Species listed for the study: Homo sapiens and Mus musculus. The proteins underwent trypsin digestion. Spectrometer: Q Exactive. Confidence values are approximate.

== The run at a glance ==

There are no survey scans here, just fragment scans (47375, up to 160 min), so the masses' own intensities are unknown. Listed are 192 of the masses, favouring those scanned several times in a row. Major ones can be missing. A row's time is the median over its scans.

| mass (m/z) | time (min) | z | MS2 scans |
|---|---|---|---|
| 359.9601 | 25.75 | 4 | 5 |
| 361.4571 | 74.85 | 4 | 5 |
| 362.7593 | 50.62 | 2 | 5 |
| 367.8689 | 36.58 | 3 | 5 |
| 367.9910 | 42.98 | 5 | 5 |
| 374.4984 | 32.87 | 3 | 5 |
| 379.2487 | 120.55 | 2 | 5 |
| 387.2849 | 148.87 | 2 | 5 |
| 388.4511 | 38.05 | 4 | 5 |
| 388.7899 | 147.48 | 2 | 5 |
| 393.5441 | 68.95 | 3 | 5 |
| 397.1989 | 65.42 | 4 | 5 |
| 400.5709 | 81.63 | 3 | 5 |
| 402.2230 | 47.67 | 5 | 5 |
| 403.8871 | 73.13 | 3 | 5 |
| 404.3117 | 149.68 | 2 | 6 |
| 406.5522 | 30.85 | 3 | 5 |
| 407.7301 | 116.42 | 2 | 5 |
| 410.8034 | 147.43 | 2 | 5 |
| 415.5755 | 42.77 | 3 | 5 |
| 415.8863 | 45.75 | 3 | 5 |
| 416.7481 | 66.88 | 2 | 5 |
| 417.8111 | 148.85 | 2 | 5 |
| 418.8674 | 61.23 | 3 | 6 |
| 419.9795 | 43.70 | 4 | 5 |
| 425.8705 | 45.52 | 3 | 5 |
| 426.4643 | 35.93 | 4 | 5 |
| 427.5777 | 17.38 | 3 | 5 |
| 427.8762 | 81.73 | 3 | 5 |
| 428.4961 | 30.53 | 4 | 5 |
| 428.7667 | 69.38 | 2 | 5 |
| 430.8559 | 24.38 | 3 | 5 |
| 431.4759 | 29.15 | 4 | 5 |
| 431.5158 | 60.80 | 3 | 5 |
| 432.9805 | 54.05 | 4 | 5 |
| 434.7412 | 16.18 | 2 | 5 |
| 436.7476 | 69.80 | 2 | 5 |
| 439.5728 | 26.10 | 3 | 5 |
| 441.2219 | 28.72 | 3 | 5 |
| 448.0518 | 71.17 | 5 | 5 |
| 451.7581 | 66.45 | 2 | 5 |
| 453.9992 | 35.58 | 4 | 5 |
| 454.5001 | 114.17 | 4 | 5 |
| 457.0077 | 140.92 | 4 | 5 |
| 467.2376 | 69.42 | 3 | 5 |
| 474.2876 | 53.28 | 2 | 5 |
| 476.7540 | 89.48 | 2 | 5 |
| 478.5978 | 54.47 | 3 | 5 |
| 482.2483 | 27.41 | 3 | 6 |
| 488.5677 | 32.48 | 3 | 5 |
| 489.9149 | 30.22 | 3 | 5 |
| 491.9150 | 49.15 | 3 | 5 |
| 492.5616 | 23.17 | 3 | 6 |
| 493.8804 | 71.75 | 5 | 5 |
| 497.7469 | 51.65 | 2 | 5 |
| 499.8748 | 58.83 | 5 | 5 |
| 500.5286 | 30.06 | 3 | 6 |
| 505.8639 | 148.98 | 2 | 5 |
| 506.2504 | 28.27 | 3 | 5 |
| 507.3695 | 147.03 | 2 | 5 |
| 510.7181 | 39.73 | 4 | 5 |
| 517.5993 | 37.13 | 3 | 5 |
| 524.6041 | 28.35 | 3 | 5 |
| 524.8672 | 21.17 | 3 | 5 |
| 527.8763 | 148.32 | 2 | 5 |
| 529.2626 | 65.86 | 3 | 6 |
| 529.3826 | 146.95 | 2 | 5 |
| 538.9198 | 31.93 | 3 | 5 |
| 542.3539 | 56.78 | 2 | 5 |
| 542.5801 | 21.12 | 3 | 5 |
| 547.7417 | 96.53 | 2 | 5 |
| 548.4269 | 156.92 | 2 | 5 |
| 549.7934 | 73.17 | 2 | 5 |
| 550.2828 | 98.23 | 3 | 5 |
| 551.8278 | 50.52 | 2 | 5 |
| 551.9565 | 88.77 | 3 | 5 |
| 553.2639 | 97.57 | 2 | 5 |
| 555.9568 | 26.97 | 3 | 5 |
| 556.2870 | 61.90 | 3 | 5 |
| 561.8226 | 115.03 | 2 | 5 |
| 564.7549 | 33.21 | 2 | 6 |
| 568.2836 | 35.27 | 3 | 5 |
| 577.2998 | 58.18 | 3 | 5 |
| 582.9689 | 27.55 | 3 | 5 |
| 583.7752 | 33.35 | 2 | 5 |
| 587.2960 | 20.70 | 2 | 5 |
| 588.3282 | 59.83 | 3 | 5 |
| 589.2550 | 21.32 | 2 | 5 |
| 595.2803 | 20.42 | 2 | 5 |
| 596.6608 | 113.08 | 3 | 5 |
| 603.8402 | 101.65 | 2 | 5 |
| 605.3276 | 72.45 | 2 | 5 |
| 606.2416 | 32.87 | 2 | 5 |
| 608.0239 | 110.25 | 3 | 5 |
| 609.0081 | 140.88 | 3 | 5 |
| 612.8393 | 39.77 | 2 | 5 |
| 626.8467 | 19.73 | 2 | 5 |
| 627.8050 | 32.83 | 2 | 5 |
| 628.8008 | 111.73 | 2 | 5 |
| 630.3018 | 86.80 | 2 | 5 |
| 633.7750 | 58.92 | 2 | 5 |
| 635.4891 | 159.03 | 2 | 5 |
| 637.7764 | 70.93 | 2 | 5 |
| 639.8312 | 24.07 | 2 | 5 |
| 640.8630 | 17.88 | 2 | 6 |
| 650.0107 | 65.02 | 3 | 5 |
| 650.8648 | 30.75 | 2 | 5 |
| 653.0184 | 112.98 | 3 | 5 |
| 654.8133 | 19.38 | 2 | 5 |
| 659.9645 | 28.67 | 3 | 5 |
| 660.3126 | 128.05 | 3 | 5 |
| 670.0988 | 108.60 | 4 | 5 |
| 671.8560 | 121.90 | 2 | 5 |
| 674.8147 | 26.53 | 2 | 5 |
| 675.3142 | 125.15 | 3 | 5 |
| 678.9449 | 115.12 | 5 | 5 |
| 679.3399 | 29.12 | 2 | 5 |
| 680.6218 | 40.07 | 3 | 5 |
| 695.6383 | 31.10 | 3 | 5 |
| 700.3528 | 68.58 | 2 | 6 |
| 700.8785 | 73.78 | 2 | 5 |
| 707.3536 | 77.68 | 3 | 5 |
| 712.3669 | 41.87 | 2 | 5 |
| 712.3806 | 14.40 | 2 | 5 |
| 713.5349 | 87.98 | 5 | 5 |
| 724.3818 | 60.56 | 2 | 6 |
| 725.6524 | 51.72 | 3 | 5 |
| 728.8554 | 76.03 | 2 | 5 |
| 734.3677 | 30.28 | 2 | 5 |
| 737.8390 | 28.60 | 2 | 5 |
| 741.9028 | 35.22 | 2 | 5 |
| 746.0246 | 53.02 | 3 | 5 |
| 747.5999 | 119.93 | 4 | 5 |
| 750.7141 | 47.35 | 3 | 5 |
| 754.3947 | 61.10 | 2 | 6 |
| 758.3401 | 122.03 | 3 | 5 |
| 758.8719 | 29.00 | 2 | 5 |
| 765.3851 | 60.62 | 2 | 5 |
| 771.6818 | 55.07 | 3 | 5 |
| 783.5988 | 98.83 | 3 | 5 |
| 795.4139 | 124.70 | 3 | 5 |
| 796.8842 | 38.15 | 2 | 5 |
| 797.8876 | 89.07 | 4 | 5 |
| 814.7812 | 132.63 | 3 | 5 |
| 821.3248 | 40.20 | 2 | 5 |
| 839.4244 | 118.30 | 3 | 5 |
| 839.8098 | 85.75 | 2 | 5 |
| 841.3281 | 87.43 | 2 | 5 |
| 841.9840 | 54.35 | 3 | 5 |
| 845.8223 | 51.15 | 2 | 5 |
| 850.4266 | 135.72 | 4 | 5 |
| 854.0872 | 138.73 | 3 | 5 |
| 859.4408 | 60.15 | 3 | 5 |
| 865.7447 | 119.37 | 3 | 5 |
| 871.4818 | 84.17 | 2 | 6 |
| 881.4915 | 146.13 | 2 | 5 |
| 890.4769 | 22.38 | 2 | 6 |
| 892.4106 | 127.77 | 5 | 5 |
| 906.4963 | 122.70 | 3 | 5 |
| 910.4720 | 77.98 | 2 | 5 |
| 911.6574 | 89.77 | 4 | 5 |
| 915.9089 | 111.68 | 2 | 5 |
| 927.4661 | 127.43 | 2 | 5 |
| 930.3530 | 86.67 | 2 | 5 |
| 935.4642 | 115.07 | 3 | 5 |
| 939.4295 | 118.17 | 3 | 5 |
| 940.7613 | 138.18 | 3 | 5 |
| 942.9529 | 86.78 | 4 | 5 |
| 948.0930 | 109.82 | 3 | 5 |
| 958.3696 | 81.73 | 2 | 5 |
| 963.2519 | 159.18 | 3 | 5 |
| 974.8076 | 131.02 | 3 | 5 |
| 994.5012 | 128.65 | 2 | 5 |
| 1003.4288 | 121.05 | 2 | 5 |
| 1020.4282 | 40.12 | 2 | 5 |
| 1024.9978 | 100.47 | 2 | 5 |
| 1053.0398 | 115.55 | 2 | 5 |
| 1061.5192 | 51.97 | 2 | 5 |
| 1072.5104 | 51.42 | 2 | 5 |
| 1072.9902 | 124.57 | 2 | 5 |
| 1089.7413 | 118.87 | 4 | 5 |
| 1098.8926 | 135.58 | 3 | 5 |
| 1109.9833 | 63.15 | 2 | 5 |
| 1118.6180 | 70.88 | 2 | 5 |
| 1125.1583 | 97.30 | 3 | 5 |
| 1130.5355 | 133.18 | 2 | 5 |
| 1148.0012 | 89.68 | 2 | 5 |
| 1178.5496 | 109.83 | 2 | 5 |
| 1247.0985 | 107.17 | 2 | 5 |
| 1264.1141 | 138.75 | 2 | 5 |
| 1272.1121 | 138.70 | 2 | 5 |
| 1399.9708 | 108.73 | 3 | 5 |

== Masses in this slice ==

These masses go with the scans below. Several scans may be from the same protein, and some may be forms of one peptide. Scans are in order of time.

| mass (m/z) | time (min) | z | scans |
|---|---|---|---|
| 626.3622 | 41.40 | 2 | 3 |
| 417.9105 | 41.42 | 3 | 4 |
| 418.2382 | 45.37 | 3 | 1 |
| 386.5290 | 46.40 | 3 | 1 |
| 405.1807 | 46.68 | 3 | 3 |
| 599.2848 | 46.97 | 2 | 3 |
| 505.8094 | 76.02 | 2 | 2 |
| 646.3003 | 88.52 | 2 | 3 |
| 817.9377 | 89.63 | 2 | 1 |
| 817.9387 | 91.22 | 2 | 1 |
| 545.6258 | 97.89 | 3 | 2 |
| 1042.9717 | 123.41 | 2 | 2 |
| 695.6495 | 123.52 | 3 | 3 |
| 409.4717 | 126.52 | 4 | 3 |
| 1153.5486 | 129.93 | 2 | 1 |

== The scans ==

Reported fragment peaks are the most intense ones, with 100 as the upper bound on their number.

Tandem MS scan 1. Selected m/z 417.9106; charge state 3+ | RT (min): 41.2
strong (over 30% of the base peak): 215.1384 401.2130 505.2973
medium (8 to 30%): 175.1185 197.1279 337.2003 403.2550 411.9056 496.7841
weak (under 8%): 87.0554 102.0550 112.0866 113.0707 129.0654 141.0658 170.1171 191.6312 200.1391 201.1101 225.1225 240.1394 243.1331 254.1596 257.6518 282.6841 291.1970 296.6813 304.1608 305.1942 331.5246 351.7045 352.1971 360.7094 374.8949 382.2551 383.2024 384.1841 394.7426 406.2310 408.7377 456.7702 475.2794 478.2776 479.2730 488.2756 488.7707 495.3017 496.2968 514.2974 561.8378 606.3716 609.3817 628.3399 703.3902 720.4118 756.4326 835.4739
Sequences that fit:
  ELPRKNLPER 99%
From: Clustered mitochondria protein homolog (Cluh, Q5SW19, Mus musculus)
Identified fragments: immonium N = 87.0554; a1 = 102.0550; immonium R-NH3 = 112.0866; y1 = 175.1185; y3^2+ = 201.1101; a2 = 215.1384; b2-H2O = 225.1225; b2 = 243.1331; internal PR = 254.1596; y4^2+ = 257.6518; y2 = 304.1608; y8^3+ = 337.2003; b6-H2O^2+ = 360.7094; y9^3+ = 374.8949; internal PRK = 382.2551; y3-H2O = 383.2024; y3-NH3 = 384.1841; y3 = 401.2130; precursor-H2O^3+ = 411.9056; y7^2+ = 456.7702; b4-H2O = 478.2776; internal PRKN = 496.2968; y8-NH3^2+ = 496.7841; y8^2+ = 505.2973; y4 = 514.2974; y9^2+ = 561.8378; b5-H2O = 606.3716; internal PRKNL = 609.3817; y5 = 628.3399; b6-H2O = 720.4118; y6 = 756.4326

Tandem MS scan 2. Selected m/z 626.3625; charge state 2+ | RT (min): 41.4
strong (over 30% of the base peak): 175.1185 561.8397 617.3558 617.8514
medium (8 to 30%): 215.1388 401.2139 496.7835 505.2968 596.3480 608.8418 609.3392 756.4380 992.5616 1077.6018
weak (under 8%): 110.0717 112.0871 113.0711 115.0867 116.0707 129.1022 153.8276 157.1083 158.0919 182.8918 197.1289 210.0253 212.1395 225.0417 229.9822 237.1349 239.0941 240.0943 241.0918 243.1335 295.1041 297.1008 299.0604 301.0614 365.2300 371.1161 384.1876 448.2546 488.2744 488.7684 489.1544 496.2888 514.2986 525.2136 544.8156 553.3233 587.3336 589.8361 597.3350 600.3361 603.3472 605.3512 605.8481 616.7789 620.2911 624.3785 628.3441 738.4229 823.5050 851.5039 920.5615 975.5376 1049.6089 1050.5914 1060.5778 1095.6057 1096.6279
The same neutral mass as scan 1, at another charge and at about the same time. Recurring here: scan 1's b2, y1, y3, y4, y5, y6, y8^2+ and y9^2+.
Sequences that fit:
  ELPRKNLPER 99%
From: Clustered mitochondria protein homolog (Cluh, Q5SW19, Mus musculus)
Identified fragments: immonium R-NH3 = 112.0871; y1-H2O = 157.1083; y1-NH3 = 158.0919; y1 = 175.1185; a2 = 215.1388; b2 = 243.1335; y3-NH3 = 384.1876; y3 = 401.2139; y7-NH3^2+ = 448.2546; b4 = 496.2888; y8-NH3^2+ = 496.7835; y8^2+ = 505.2968; y4 = 514.2986; y9-NH3^2+ = 553.3233; y9^2+ = 561.8397; precursor-H2O^2+ = 617.3558; precursor-NH3^2+ = 617.8514; b5 = 624.3785; y5 = 628.3441; b6 = 738.4229; y6 = 756.4380; b7 = 851.5039; y8-NH3 = 992.5616; a9 = 1049.6089; b9-NH3 = 1060.5778; b9 = 1077.6018

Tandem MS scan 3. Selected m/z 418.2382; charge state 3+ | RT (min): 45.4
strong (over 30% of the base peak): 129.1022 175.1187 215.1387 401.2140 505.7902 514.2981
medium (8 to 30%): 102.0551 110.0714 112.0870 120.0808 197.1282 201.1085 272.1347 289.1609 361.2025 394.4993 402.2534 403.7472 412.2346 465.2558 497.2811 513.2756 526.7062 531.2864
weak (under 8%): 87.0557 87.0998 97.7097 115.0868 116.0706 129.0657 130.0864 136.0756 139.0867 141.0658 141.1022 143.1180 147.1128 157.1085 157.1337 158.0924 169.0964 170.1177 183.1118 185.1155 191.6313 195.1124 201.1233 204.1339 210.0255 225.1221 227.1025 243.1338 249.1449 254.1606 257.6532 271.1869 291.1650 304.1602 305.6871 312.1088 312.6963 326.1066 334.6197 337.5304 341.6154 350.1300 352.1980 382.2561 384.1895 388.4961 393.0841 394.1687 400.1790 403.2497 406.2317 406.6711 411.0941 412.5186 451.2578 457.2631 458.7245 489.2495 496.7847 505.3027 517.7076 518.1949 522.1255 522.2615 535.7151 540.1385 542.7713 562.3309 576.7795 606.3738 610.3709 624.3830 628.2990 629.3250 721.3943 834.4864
Relative to scan 2, this peptide measures about 0.98 Da heavier. Shared peaks include that scan's b2, b5, y1, y3 and y4. Shifted by that mass, divided by the ion's charge: that scan's y5 to 629.3250, y8^2+ to 505.7902, y9^2+ to 562.3309.
Sequences that fit:
  ELPRKN(+0.98)LPER 99%
From: Clustered mitochondria protein homolog (Cluh, Q5SW19, Mus musculus)
Identified fragments: a1 = 102.0551; immonium R-NH3 = 112.0870; y1-H2O = 157.1085; y1-NH3 = 158.0924; y1 = 175.1187; y3^2+ = 201.1085; a2 = 215.1387; b2-H2O = 225.1221; internal PE = 227.1025; b2 = 243.1338; internal PR = 254.1606; y4^2+ = 257.6532; y2 = 304.1602; b5^2+ = 312.6963; y8^3+ = 337.5304; b6-H2O^2+ = 361.2025; internal PRK = 382.2561; y3-NH3 = 384.1895; y3 = 401.2140; precursor-H2O^3+ = 412.2346; y7^2+ = 457.2631; y8-H2O^2+ = 496.7847; internal PRKN(+0.98) = 497.2811; y8^2+ = 505.7902; y4 = 514.2981; b9-NH3^2+ = 531.2864; y9^2+ = 562.3309; b5-H2O = 606.3738; internal PRKN(+0.98)L = 610.3709; b5 = 624.3830; y5 = 629.3250; b6-H2O = 721.3943; b7-H2O = 834.4864

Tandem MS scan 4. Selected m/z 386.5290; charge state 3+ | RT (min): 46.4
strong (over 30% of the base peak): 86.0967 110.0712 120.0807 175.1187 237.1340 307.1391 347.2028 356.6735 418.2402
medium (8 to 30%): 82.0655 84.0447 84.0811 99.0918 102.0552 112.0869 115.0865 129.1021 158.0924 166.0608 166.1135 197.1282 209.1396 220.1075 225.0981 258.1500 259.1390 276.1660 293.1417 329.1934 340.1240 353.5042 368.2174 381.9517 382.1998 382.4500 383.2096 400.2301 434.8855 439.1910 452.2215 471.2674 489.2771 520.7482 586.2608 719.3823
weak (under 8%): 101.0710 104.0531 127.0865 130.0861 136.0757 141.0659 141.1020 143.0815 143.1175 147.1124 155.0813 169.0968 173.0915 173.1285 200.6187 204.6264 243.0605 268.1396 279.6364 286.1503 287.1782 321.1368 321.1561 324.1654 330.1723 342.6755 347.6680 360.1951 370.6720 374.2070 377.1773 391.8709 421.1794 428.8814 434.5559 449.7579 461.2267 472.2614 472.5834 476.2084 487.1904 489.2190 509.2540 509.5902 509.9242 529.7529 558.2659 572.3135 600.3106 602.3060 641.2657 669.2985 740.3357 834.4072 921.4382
Sequences that fit:
  VHSDFT(-18.01)AAATR 90%
From: Clustered mitochondria protein homolog (Cluh, Q5SW19, Mus musculus)
Identified fragments: immonium H = 110.0712; immonium R-NH3 = 112.0869; internal AA-CO = 115.0865; immonium F = 120.0807; internal T(-18.01)A-CO = 127.0865; internal AA = 143.0815; internal T(-18.01)A = 155.0813; y1-NH3 = 158.0924; internal AT = 173.0915; y1 = 175.1187; y4-H2O^2+ = 200.6187; a2 = 209.1396; internal HS = 225.0981; b2 = 237.1340; y2-NH3 = 259.1390; y2 = 276.1660; b3 = 324.1654; y3-H2O = 329.1934; internal HSD = 340.1240; y3 = 347.2028; y10^3+ = 353.5042; y7^2+ = 360.1951; b7^2+ = 370.6720; y4-H2O = 400.2301; y4 = 418.2402; b4-H2O = 421.1794; b4 = 439.1910; y9-H2O^2+ = 452.2215; y9^2+ = 461.2267; y5-H2O = 471.2674; internal HSDF = 487.1904; y5 = 489.2771; y10-H2O^2+ = 520.7482; y10^2+ = 529.7529; a5 = 558.2659; y6 = 572.3135; b5 = 586.2608; b6 = 669.2985; y7 = 719.3823; b7 = 740.3357; y8 = 834.4072; y9 = 921.4382

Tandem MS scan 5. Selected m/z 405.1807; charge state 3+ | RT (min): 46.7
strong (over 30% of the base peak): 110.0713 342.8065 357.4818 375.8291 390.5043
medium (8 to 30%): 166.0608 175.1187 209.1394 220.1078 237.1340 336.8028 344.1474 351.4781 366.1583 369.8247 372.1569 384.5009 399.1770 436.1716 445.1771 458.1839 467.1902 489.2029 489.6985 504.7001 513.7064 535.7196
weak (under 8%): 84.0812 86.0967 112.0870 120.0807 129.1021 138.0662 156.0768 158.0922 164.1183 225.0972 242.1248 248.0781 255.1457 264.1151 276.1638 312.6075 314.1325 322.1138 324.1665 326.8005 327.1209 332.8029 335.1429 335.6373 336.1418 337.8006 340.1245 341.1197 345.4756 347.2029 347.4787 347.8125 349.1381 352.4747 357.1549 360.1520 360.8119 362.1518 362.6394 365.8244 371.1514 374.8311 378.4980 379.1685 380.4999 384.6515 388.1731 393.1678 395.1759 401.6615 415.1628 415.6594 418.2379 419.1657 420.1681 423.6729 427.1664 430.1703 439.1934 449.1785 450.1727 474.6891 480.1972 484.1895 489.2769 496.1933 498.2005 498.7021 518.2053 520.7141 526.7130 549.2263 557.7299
Sequences that fit: unidentified

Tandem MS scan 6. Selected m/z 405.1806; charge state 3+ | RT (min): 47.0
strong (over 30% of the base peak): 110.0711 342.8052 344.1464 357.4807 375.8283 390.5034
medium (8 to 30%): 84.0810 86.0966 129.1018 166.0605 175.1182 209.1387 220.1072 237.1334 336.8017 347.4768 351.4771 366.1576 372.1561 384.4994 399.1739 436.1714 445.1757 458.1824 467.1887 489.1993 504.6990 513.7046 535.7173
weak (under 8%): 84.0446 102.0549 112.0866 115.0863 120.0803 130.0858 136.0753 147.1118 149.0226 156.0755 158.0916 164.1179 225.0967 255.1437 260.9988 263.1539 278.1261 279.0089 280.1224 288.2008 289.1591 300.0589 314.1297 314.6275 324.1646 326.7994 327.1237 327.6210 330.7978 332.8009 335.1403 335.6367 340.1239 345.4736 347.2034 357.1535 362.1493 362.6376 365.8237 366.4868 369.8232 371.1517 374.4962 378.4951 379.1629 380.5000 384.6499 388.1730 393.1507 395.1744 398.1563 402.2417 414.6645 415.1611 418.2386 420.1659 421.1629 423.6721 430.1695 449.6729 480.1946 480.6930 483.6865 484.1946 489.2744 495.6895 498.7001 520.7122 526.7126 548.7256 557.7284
Against scan 4, this peptide measures about 55.95 Da heavier. The peaks in common include scan 4's b2, b3, y1, y3, y4 and y5. Shifted by that mass, divided by the ion's charge: that scan's y9^2+ to 489.1993, y10^2+ to 557.7284, y10^3+ to 372.1561.
Sequences that fit:
  VHSDFTAAATR with a calcium ion in place of two protons (+37.947 Da); the site is not settled 70%
From: Clustered mitochondria protein homolog (Cluh, Q5SW19, Mus musculus), if the peptide is right
Identified fragments: immonium H = 110.0711; immonium R-NH3 = 112.0866; immonium F = 120.0803; y1-NH3 = 158.0916; y1 = 175.1182; a2 = 209.1387; b2 = 237.1334; b3 = 324.1646; y3 = 347.2034; y10^3+ = 372.1561; precursor-H2O^3+ = 399.1739; y4 = 418.2386; y9-H2O^2+ = 480.1946; y9-NH3^2+ = 480.6930; y9^2+ = 489.1993; y5 = 489.2744; y10-H2O^2+ = 548.7256; y10^2+ = 557.7284

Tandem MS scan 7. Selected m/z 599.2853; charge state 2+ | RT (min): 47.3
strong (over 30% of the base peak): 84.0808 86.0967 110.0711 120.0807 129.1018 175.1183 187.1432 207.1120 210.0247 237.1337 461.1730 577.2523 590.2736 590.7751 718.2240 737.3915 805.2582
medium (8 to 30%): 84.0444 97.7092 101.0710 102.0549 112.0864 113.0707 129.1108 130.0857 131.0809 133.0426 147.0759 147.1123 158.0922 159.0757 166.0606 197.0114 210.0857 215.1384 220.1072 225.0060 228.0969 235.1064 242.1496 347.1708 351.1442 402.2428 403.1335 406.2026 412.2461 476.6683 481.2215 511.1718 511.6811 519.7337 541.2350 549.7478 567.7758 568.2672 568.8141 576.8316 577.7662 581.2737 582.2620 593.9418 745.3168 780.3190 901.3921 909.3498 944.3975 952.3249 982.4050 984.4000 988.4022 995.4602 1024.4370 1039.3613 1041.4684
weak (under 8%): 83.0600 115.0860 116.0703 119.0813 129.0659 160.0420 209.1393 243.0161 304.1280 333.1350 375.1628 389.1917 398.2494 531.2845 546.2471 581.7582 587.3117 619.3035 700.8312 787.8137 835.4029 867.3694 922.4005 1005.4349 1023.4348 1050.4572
Against scan 4, the neutral mass is about 39.99 Da heavier. Shared peaks include that scan's b2 and y1. Moved by the same mass, divided by the ion's charge: scan 4's b7 to 780.3190, y9^2+ to 481.2215, y10^2+ to 549.7478.
Sequences that fit:
  VHSDFTAAATR with a sodium ion in place of a proton (+21.982 Da); the site is not settled 90%
From: Clustered mitochondria protein homolog (Cluh, Q5SW19, Mus musculus)
Identified fragments: immonium H = 110.0711; immonium R-NH3 = 112.0864; immonium F = 120.0807; y1-NH3 = 158.0922; y1 = 175.1183; a2 = 209.1393; b2 = 237.1337; b4 = 461.1730; y9^2+ = 481.2215; y10-NH3^2+ = 541.2350; y10^2+ = 549.7478; precursor-H2O^2+ = 590.2736; precursor-NH3^2+ = 590.7751; y7 = 737.3915; b7 = 780.3190; b9 = 922.4005; y9-NH3 = 944.3975; b10-H2O = 1005.4349

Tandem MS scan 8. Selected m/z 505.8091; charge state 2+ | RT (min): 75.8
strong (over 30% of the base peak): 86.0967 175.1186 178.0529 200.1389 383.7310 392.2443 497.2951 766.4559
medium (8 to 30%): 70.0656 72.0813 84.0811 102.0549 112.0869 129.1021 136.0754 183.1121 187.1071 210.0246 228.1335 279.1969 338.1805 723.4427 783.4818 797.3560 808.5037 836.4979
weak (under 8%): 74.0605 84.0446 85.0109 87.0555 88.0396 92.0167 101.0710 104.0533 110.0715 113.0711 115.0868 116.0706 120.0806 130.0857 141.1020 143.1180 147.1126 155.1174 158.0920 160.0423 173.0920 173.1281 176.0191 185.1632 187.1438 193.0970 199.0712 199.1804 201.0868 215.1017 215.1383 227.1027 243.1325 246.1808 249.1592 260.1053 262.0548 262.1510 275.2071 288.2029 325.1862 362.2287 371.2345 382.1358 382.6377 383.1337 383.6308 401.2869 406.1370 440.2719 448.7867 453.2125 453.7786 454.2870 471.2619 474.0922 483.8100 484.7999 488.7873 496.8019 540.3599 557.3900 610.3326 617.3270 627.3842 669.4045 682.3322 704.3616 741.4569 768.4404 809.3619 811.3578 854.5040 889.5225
Sequences that fit:
  NLPERLLR 99%
From: Clustered mitochondria protein homolog (Cluh, Q5SW19, Mus musculus)
Identified fragments: immonium P = 70.0656; immonium E-H2O = 84.0446; immonium L/I = 86.0967; a1 = 87.0555; immonium E = 102.0549; immonium R-NH3 = 112.0869; y1-NH3 = 158.0920; y1 = 175.1186; a2 = 200.1389; internal PE = 227.1027; b2 = 228.1335; y4^2+ = 279.1969; y2 = 288.2029; b3 = 325.1862; y6-NH3^2+ = 383.7310; y6^2+ = 392.2443; y3 = 401.2869; y7-NH3^2+ = 440.2719; y7^2+ = 448.7867; precursor-H2O^2+ = 496.8019; precursor-NH3^2+ = 497.2951; y4-NH3 = 540.3599; y4 = 557.3900; b5 = 610.3326; y5-NH3 = 669.4045; y6-NH3 = 766.4559; y6 = 783.4818; a7 = 808.5037; b7 = 836.4979

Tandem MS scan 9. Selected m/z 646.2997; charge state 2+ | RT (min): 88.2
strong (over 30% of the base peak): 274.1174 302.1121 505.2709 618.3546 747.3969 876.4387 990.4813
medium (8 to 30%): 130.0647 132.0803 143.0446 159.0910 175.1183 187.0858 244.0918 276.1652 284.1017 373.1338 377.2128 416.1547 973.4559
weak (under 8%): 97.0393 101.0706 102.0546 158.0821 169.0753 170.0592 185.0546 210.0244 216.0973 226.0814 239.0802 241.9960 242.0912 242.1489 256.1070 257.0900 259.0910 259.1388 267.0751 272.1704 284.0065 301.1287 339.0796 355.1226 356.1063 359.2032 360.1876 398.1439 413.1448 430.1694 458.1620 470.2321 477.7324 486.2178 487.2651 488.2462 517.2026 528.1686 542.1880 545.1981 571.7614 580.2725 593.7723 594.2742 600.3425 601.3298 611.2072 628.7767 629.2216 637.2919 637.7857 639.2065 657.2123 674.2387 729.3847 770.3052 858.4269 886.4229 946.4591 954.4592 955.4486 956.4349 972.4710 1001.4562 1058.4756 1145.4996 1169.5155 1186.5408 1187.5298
Sequences that fit:
  DWNEELQTTR 99%
From: Clustered mitochondria protein homolog (Cluh, Q5SW19, Mus musculus)
Identified fragments: immonium Q = 101.0706; immonium E = 102.0546; immonium W = 159.0910; y1 = 175.1183; internal NE-CO = 216.0973; internal NE-H2O = 226.0814; internal LQ = 242.1489; internal NE = 244.0918; internal EE = 259.0910; y2-NH3 = 259.1388; a2 = 274.1174; y2 = 276.1652; b2-H2O = 284.1017; internal WN = 301.1287; b2 = 302.1121; internal NEE-H2O = 355.1226; y3-H2O = 359.2032; y3-NH3 = 360.1876; internal NEE = 373.1338; y3 = 377.2128; b3-H2O = 398.1439; b3 = 416.1547; internal WNE = 430.1694; internal NEEL = 486.2178; y4-H2O = 487.2651; y4-NH3 = 488.2462; y4 = 505.2709; a4 = 517.2026; b4-NH3 = 528.1686; b4 = 545.1981; y9-NH3^2+ = 580.2725; y5-H2O = 600.3425; y5-NH3 = 601.3298; y5 = 618.3546; precursor-H2O^2+ = 637.2919; precursor-NH3^2+ = 637.7857; b5-NH3 = 657.2123; b5 = 674.2387; y6-H2O = 729.3847; y6 = 747.3969; y7-H2O = 858.4269; y7 = 876.4387; y8-H2O = 972.4710; y8-NH3 = 973.4559; y8 = 990.4813

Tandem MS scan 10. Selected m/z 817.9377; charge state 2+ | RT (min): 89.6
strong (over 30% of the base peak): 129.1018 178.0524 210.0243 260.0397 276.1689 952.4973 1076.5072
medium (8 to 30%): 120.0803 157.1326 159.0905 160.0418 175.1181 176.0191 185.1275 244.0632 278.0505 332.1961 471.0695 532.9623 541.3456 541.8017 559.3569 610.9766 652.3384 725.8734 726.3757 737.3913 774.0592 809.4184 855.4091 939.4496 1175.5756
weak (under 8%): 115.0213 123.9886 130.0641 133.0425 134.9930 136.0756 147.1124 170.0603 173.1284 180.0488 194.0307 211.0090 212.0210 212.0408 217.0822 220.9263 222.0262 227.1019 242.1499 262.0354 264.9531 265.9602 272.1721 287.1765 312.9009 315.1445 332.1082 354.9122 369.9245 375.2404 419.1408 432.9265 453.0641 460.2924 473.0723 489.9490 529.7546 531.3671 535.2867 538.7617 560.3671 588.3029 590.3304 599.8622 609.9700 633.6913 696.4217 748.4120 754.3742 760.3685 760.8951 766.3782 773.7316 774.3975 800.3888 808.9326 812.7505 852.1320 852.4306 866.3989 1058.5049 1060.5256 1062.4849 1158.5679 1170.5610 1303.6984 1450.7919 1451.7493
Sequences that fit:
  AIFKVHSDFTAAATR 99%
From: Clustered mitochondria protein homolog (Cluh, Q5SW19, Mus musculus)
Identified fragments: immonium F = 120.0803; a2 = 157.1326; y1 = 175.1181; b2 = 185.1275; y2 = 276.1689; b3 = 332.1961; internal FKV = 375.2404; b4 = 460.2924; y10-H2O^2+ = 529.7546; a5 = 531.3671; y10^2+ = 538.7617; b5-H2O = 541.3456; b5 = 559.3569; y11^2+ = 588.3029; y6 = 590.3304; y12^2+ = 652.3384; b6 = 696.4217; y13^2+ = 725.8734; y13^2+ iso1 = 726.3757; y7 = 737.3913; precursor-H2O^2+ = 808.9326; precursor-NH3^2+ = 809.4184; y8 = 852.4306; y9 = 939.4496; y10-H2O = 1058.5049; y10 = 1076.5072; y11-NH3 = 1158.5679; y11 = 1175.5756

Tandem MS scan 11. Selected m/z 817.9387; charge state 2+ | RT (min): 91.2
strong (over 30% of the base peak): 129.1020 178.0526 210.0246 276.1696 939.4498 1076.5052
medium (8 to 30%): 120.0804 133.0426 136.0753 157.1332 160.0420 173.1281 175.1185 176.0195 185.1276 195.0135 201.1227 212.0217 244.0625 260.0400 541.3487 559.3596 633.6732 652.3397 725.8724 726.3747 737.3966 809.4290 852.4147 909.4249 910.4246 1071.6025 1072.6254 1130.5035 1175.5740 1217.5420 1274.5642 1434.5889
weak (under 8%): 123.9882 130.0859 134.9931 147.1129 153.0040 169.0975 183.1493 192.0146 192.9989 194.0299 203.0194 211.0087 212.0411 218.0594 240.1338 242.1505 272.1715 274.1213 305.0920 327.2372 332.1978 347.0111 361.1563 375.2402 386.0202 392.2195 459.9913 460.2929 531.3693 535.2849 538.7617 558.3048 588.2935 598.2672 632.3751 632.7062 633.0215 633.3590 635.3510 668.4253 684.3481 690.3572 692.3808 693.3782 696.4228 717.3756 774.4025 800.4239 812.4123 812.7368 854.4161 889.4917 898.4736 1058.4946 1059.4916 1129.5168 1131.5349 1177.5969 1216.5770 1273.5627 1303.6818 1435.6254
Same precursor as scan 10, but 2 min later. The peaks in common include scan 10's y8, y9, y10, y10^2+, y11, y11^2+, y12^2+ and y13^2+.
Sequences that fit:
  AIFKVHSDFTAAATR 99%
From: Clustered mitochondria protein homolog (Cluh, Q5SW19, Mus musculus)
Identified fragments: immonium F = 120.0804; a2 = 157.1332; y1 = 175.1185; b2 = 185.1276; y2 = 276.1696; b3 = 332.1978; internal FKV = 375.2402; b4 = 460.2929; y10^2+ = 538.7617; b5-H2O = 541.3487; b5 = 559.3596; y11^2+ = 588.2935; y12^2+ = 652.3397; a6 = 668.4253; b6 = 696.4228; y13-NH3^2+ = 717.3756; y13^2+ = 725.8724; y7 = 737.3966; precursor-NH3^2+ = 809.4290; y8 = 852.4147; b8 = 898.4736; y9 = 939.4498; y10-H2O = 1058.4946; y10-NH3 = 1059.4916; y10 = 1076.5052; y11 = 1175.5740; y12 = 1303.6818

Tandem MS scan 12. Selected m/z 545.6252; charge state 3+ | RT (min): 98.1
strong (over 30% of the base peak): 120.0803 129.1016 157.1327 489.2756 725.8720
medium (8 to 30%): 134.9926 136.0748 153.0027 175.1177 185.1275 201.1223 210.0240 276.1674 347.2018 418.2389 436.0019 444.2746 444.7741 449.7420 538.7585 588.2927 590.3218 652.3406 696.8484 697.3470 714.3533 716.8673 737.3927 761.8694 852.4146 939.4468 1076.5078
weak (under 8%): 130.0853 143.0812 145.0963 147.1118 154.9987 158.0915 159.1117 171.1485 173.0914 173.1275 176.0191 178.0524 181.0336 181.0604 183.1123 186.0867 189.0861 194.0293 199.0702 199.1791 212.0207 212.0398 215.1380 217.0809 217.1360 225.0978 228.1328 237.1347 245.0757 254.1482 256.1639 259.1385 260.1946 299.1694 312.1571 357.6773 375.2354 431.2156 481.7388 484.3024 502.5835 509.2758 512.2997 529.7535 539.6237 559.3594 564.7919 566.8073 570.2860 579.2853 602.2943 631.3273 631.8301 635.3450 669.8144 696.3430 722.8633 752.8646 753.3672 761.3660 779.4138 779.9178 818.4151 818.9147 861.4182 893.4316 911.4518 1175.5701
The same neutral mass as scan 10, in a different charge state, but 8 min later. The peaks in common include that scan's y8, y9, y10, y10^2+, y11, y11^2+, y12^2+ and y13^2+.
Sequences that fit:
  AIFKVHSDFTAAATR 99%
From: Clustered mitochondria protein homolog (Cluh, Q5SW19, Mus musculus)
Identified fragments: immonium F = 120.0803; internal AA = 143.0812; internal TA-CO = 145.0963; a2 = 157.1327; y1-NH3 = 158.0915; internal TA = 173.0914; y1 = 175.1177; b2 = 185.1275; internal HS = 225.0978; internal VH = 237.1347; y2-NH3 = 259.1385; y2 = 276.1674; y3 = 347.2018; internal FKV = 375.2354; y4 = 418.2389; b8^2+ = 449.7420; y5 = 489.2756; y10-H2O^2+ = 529.7535; y10^2+ = 538.7585; precursor-H2O^3+ = 539.6237; b5 = 559.3594; b10-H2O^2+ = 564.7919; y11-H2O^2+ = 579.2853; y11^2+ = 588.2927; y6 = 590.3218; y12^2+ = 652.3406; y13-H2O^2+ = 716.8673; y13^2+ = 725.8720; y7 = 737.3927; y8 = 852.4146; y9 = 939.4468; y10 = 1076.5078; y11 = 1175.5701

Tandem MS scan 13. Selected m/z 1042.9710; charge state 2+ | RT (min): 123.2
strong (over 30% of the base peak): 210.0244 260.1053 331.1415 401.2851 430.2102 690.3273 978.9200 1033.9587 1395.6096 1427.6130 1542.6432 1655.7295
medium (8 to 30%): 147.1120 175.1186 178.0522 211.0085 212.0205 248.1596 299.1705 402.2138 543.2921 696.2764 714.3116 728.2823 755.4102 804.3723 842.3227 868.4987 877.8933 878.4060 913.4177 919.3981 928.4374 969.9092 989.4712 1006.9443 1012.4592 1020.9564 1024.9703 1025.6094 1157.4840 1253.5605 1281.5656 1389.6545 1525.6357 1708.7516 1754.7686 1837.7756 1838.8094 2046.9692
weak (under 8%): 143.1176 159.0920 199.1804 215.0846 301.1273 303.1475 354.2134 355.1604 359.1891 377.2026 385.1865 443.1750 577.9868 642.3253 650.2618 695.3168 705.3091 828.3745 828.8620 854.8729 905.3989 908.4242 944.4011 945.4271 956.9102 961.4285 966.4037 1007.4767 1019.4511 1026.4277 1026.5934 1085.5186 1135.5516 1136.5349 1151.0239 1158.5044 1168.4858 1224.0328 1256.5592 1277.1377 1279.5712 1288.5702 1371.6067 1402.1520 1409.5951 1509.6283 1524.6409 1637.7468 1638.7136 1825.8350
Sequences that fit: no reliable match

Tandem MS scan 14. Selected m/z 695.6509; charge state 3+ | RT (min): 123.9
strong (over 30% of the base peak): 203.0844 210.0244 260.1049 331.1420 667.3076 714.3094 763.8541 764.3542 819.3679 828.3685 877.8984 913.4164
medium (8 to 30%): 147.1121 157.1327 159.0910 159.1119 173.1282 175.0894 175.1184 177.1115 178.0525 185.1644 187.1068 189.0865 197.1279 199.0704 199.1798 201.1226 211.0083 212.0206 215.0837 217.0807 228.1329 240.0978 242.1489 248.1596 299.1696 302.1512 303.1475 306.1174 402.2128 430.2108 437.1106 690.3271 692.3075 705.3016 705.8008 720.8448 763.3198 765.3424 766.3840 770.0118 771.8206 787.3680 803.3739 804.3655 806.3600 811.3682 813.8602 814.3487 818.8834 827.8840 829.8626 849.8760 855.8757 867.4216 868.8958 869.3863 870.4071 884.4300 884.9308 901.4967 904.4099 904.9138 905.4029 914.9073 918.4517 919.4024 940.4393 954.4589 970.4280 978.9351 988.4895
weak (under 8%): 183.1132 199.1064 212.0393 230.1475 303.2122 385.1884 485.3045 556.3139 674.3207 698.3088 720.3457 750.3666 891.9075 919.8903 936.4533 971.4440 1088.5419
Sequences that fit:
  GAMAVIDGNVMAINPSEETK with a potassium ion in place of a proton (+37.956 Da) (unlocalised) 90%
From: Clustered mitochondria protein homolog (Cluh, Q5SW19, Mus musculus)
Identified fragments: y1 = 147.1121; y2-H2O = 230.1475; y2 = 248.1596; b3 = 260.1049; internal AIN = 299.1696; internal MAV = 302.1512; a4 = 303.1475; b4 = 331.1420; a5 = 402.2128; b5 = 430.2108; y6 = 690.3271; y14-NH3^2+ = 763.3198; y14^2+ = 771.8206; y7 = 804.3655; y15-H2O^2+ = 819.3679; y15^2+ = 828.3685; y16-H2O^2+ = 868.8958; y16-NH3^2+ = 869.3863; y16^2+ = 877.8984; y17-H2O^2+ = 904.4099; y17-NH3^2+ = 904.9138; y17^2+ = 913.4164; y18-NH3^2+ = 970.4280; y18^2+ = 978.9351; y9 = 988.4895

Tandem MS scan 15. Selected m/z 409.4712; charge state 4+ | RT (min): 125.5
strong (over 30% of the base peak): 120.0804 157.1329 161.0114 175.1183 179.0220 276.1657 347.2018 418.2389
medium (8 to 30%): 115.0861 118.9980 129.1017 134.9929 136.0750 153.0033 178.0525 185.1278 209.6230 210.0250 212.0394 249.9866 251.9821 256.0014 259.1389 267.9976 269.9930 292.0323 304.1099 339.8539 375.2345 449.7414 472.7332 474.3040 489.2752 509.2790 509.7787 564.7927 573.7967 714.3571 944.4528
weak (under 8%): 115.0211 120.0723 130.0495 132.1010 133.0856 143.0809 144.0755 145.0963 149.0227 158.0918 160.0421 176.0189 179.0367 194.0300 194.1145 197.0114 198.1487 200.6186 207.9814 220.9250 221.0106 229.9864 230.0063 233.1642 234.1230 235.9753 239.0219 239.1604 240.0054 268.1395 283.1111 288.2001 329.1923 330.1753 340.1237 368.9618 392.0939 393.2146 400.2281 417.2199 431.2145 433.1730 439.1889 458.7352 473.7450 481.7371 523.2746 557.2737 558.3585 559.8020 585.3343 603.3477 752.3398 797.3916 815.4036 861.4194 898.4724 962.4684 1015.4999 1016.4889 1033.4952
The same neutral mass as scan 12, in a different charge state, but 27 min later. Recurring here: scan 12's b2, b8^2+, y1, y2, y3, y4 and y5.
Sequences that fit:
  AIFKVHSDFTAAATR 99%
From: Clustered mitochondria protein homolog (Cluh, Q5SW19, Mus musculus)
Identified fragments: internal AA-CO = 115.0861; immonium F = 120.0804; internal AA = 143.0809; a2 = 157.1329; y1-NH3 = 158.0918; y1 = 175.1183; b2 = 185.1278; y4-H2O^2+ = 200.6186; y4^2+ = 209.6230; y2-NH3 = 259.1389; y2 = 276.1657; y3-H2O = 329.1923; y3-NH3 = 330.1753; internal HSD = 340.1237; y3 = 347.2018; internal FKV = 375.2345; y4-H2O = 400.2281; y4 = 418.2389; internal VHSD = 439.1889; b8^2+ = 449.7414; y5 = 489.2752; b9^2+ = 523.2746; b10-H2O^2+ = 564.7927; b10^2+ = 573.7967; b8 = 898.4724

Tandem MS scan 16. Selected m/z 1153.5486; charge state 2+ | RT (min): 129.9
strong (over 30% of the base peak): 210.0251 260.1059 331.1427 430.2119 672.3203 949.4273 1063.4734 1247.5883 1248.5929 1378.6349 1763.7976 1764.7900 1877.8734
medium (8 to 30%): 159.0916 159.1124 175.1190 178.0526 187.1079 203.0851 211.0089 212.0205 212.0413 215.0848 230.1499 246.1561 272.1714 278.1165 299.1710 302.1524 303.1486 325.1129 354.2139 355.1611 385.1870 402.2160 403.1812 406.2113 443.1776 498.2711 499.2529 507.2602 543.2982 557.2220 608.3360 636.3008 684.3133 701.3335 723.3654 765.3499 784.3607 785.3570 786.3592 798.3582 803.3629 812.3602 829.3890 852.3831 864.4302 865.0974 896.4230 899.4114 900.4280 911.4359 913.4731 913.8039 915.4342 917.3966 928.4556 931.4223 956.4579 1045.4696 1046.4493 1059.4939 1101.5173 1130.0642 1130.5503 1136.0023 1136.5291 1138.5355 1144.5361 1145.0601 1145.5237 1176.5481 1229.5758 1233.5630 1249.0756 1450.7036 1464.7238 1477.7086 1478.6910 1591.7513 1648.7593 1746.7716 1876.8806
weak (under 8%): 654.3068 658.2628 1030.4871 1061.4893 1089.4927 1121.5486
Compared with scan 14, this peptide measures about 221.15 Da heavier. Shared peaks include that scan's b3, b4 and b5.
Sequences that fit:
  GAMAVIDGNVMAINPSEETKMQ 99%
From: Clustered mitochondria protein homolog (Cluh, Q5SW19, Mus musculus)
Identified fragments: internal AM = 203.0851; internal TK = 230.1499; b3 = 260.1059; y2 = 278.1165; internal AIN = 299.1710; internal MAV = 302.1524; a4 = 303.1486; b4 = 331.1427; a5 = 402.2160; y3 = 406.2113; b5 = 430.2119; internal PSEE = 443.1776; y4 = 507.2602; b6 = 543.2982; y5 = 636.3008; internal PSEETK = 672.3203; y6 = 765.3499; b9-NH3 = 812.3602; b9 = 829.3890; y7 = 852.3831; b10-NH3 = 911.4359; b10 = 928.4556; y8-H2O = 931.4223; y8 = 949.4273; y9-H2O = 1045.4696; y9-NH3 = 1046.4493; b11 = 1059.4939; y9 = 1063.4734; b12 = 1130.5503; precursor-H2O^2+ = 1144.5361; y10 = 1176.5481; y11-H2O = 1229.5758; y11 = 1247.5883; y11 iso1 = 1248.5929; y12 = 1378.6349; y13 = 1477.7086; y14 = 1591.7513; y15 = 1648.7593; y16-NH3 = 1746.7716; y16 = 1763.7976; y16 iso1 = 1764.7900; y17 = 1876.8806; y17 iso1 = 1877.8734

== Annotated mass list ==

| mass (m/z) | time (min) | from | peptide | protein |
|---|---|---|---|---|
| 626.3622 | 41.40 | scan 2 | ELPRKNLPER | Cluh |
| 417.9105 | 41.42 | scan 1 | ELPRKNLPER | Cluh |
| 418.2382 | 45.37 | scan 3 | ELPRKN(+0.98)LPER | Cluh |
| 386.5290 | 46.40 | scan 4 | VHSDFT(-18.01)AAATR | Cluh |
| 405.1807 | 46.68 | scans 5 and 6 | VHSDFTAAATR + a calcium ion in place of two protons (+37.947 Da) (site open) (uncertain) | Cluh, if the peptide is right |
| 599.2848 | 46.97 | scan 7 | VHSDFTAAATR and a sodium ion in place of a proton (+21.982 Da), position not fixed by the fragments | Cluh |
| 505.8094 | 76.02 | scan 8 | NLPERLLR | Cluh |
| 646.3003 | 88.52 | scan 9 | DWNEELQTTR | Cluh |
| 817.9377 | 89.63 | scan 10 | AIFKVHSDFTAAATR | Cluh |
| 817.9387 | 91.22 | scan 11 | AIFKVHSDFTAAATR | Cluh |
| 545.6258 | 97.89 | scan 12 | AIFKVHSDFTAAATR | Cluh |
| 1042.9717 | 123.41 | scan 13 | unlabelled | - |
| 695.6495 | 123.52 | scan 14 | GAMAVIDGNVMAINPSEETK with a potassium ion in place of a proton (+37.956 Da); the site is not settled | Cluh |
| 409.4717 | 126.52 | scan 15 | AIFKVHSDFTAAATR | Cluh |
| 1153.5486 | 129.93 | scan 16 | GAMAVIDGNVMAINPSEETKMQ | Cluh |

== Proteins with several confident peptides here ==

- Scans 1, 2, 3, 4, 7, 8, 9, 10, 11, 12, 14, 15 and 16: 7 peptides of Clustered mitochondria protein homolog (Cluh, Q5SW19, Mus musculus). These scans cover residues 356-378 and 381-417 of its 1315 residues. Scan 6 may belong here too.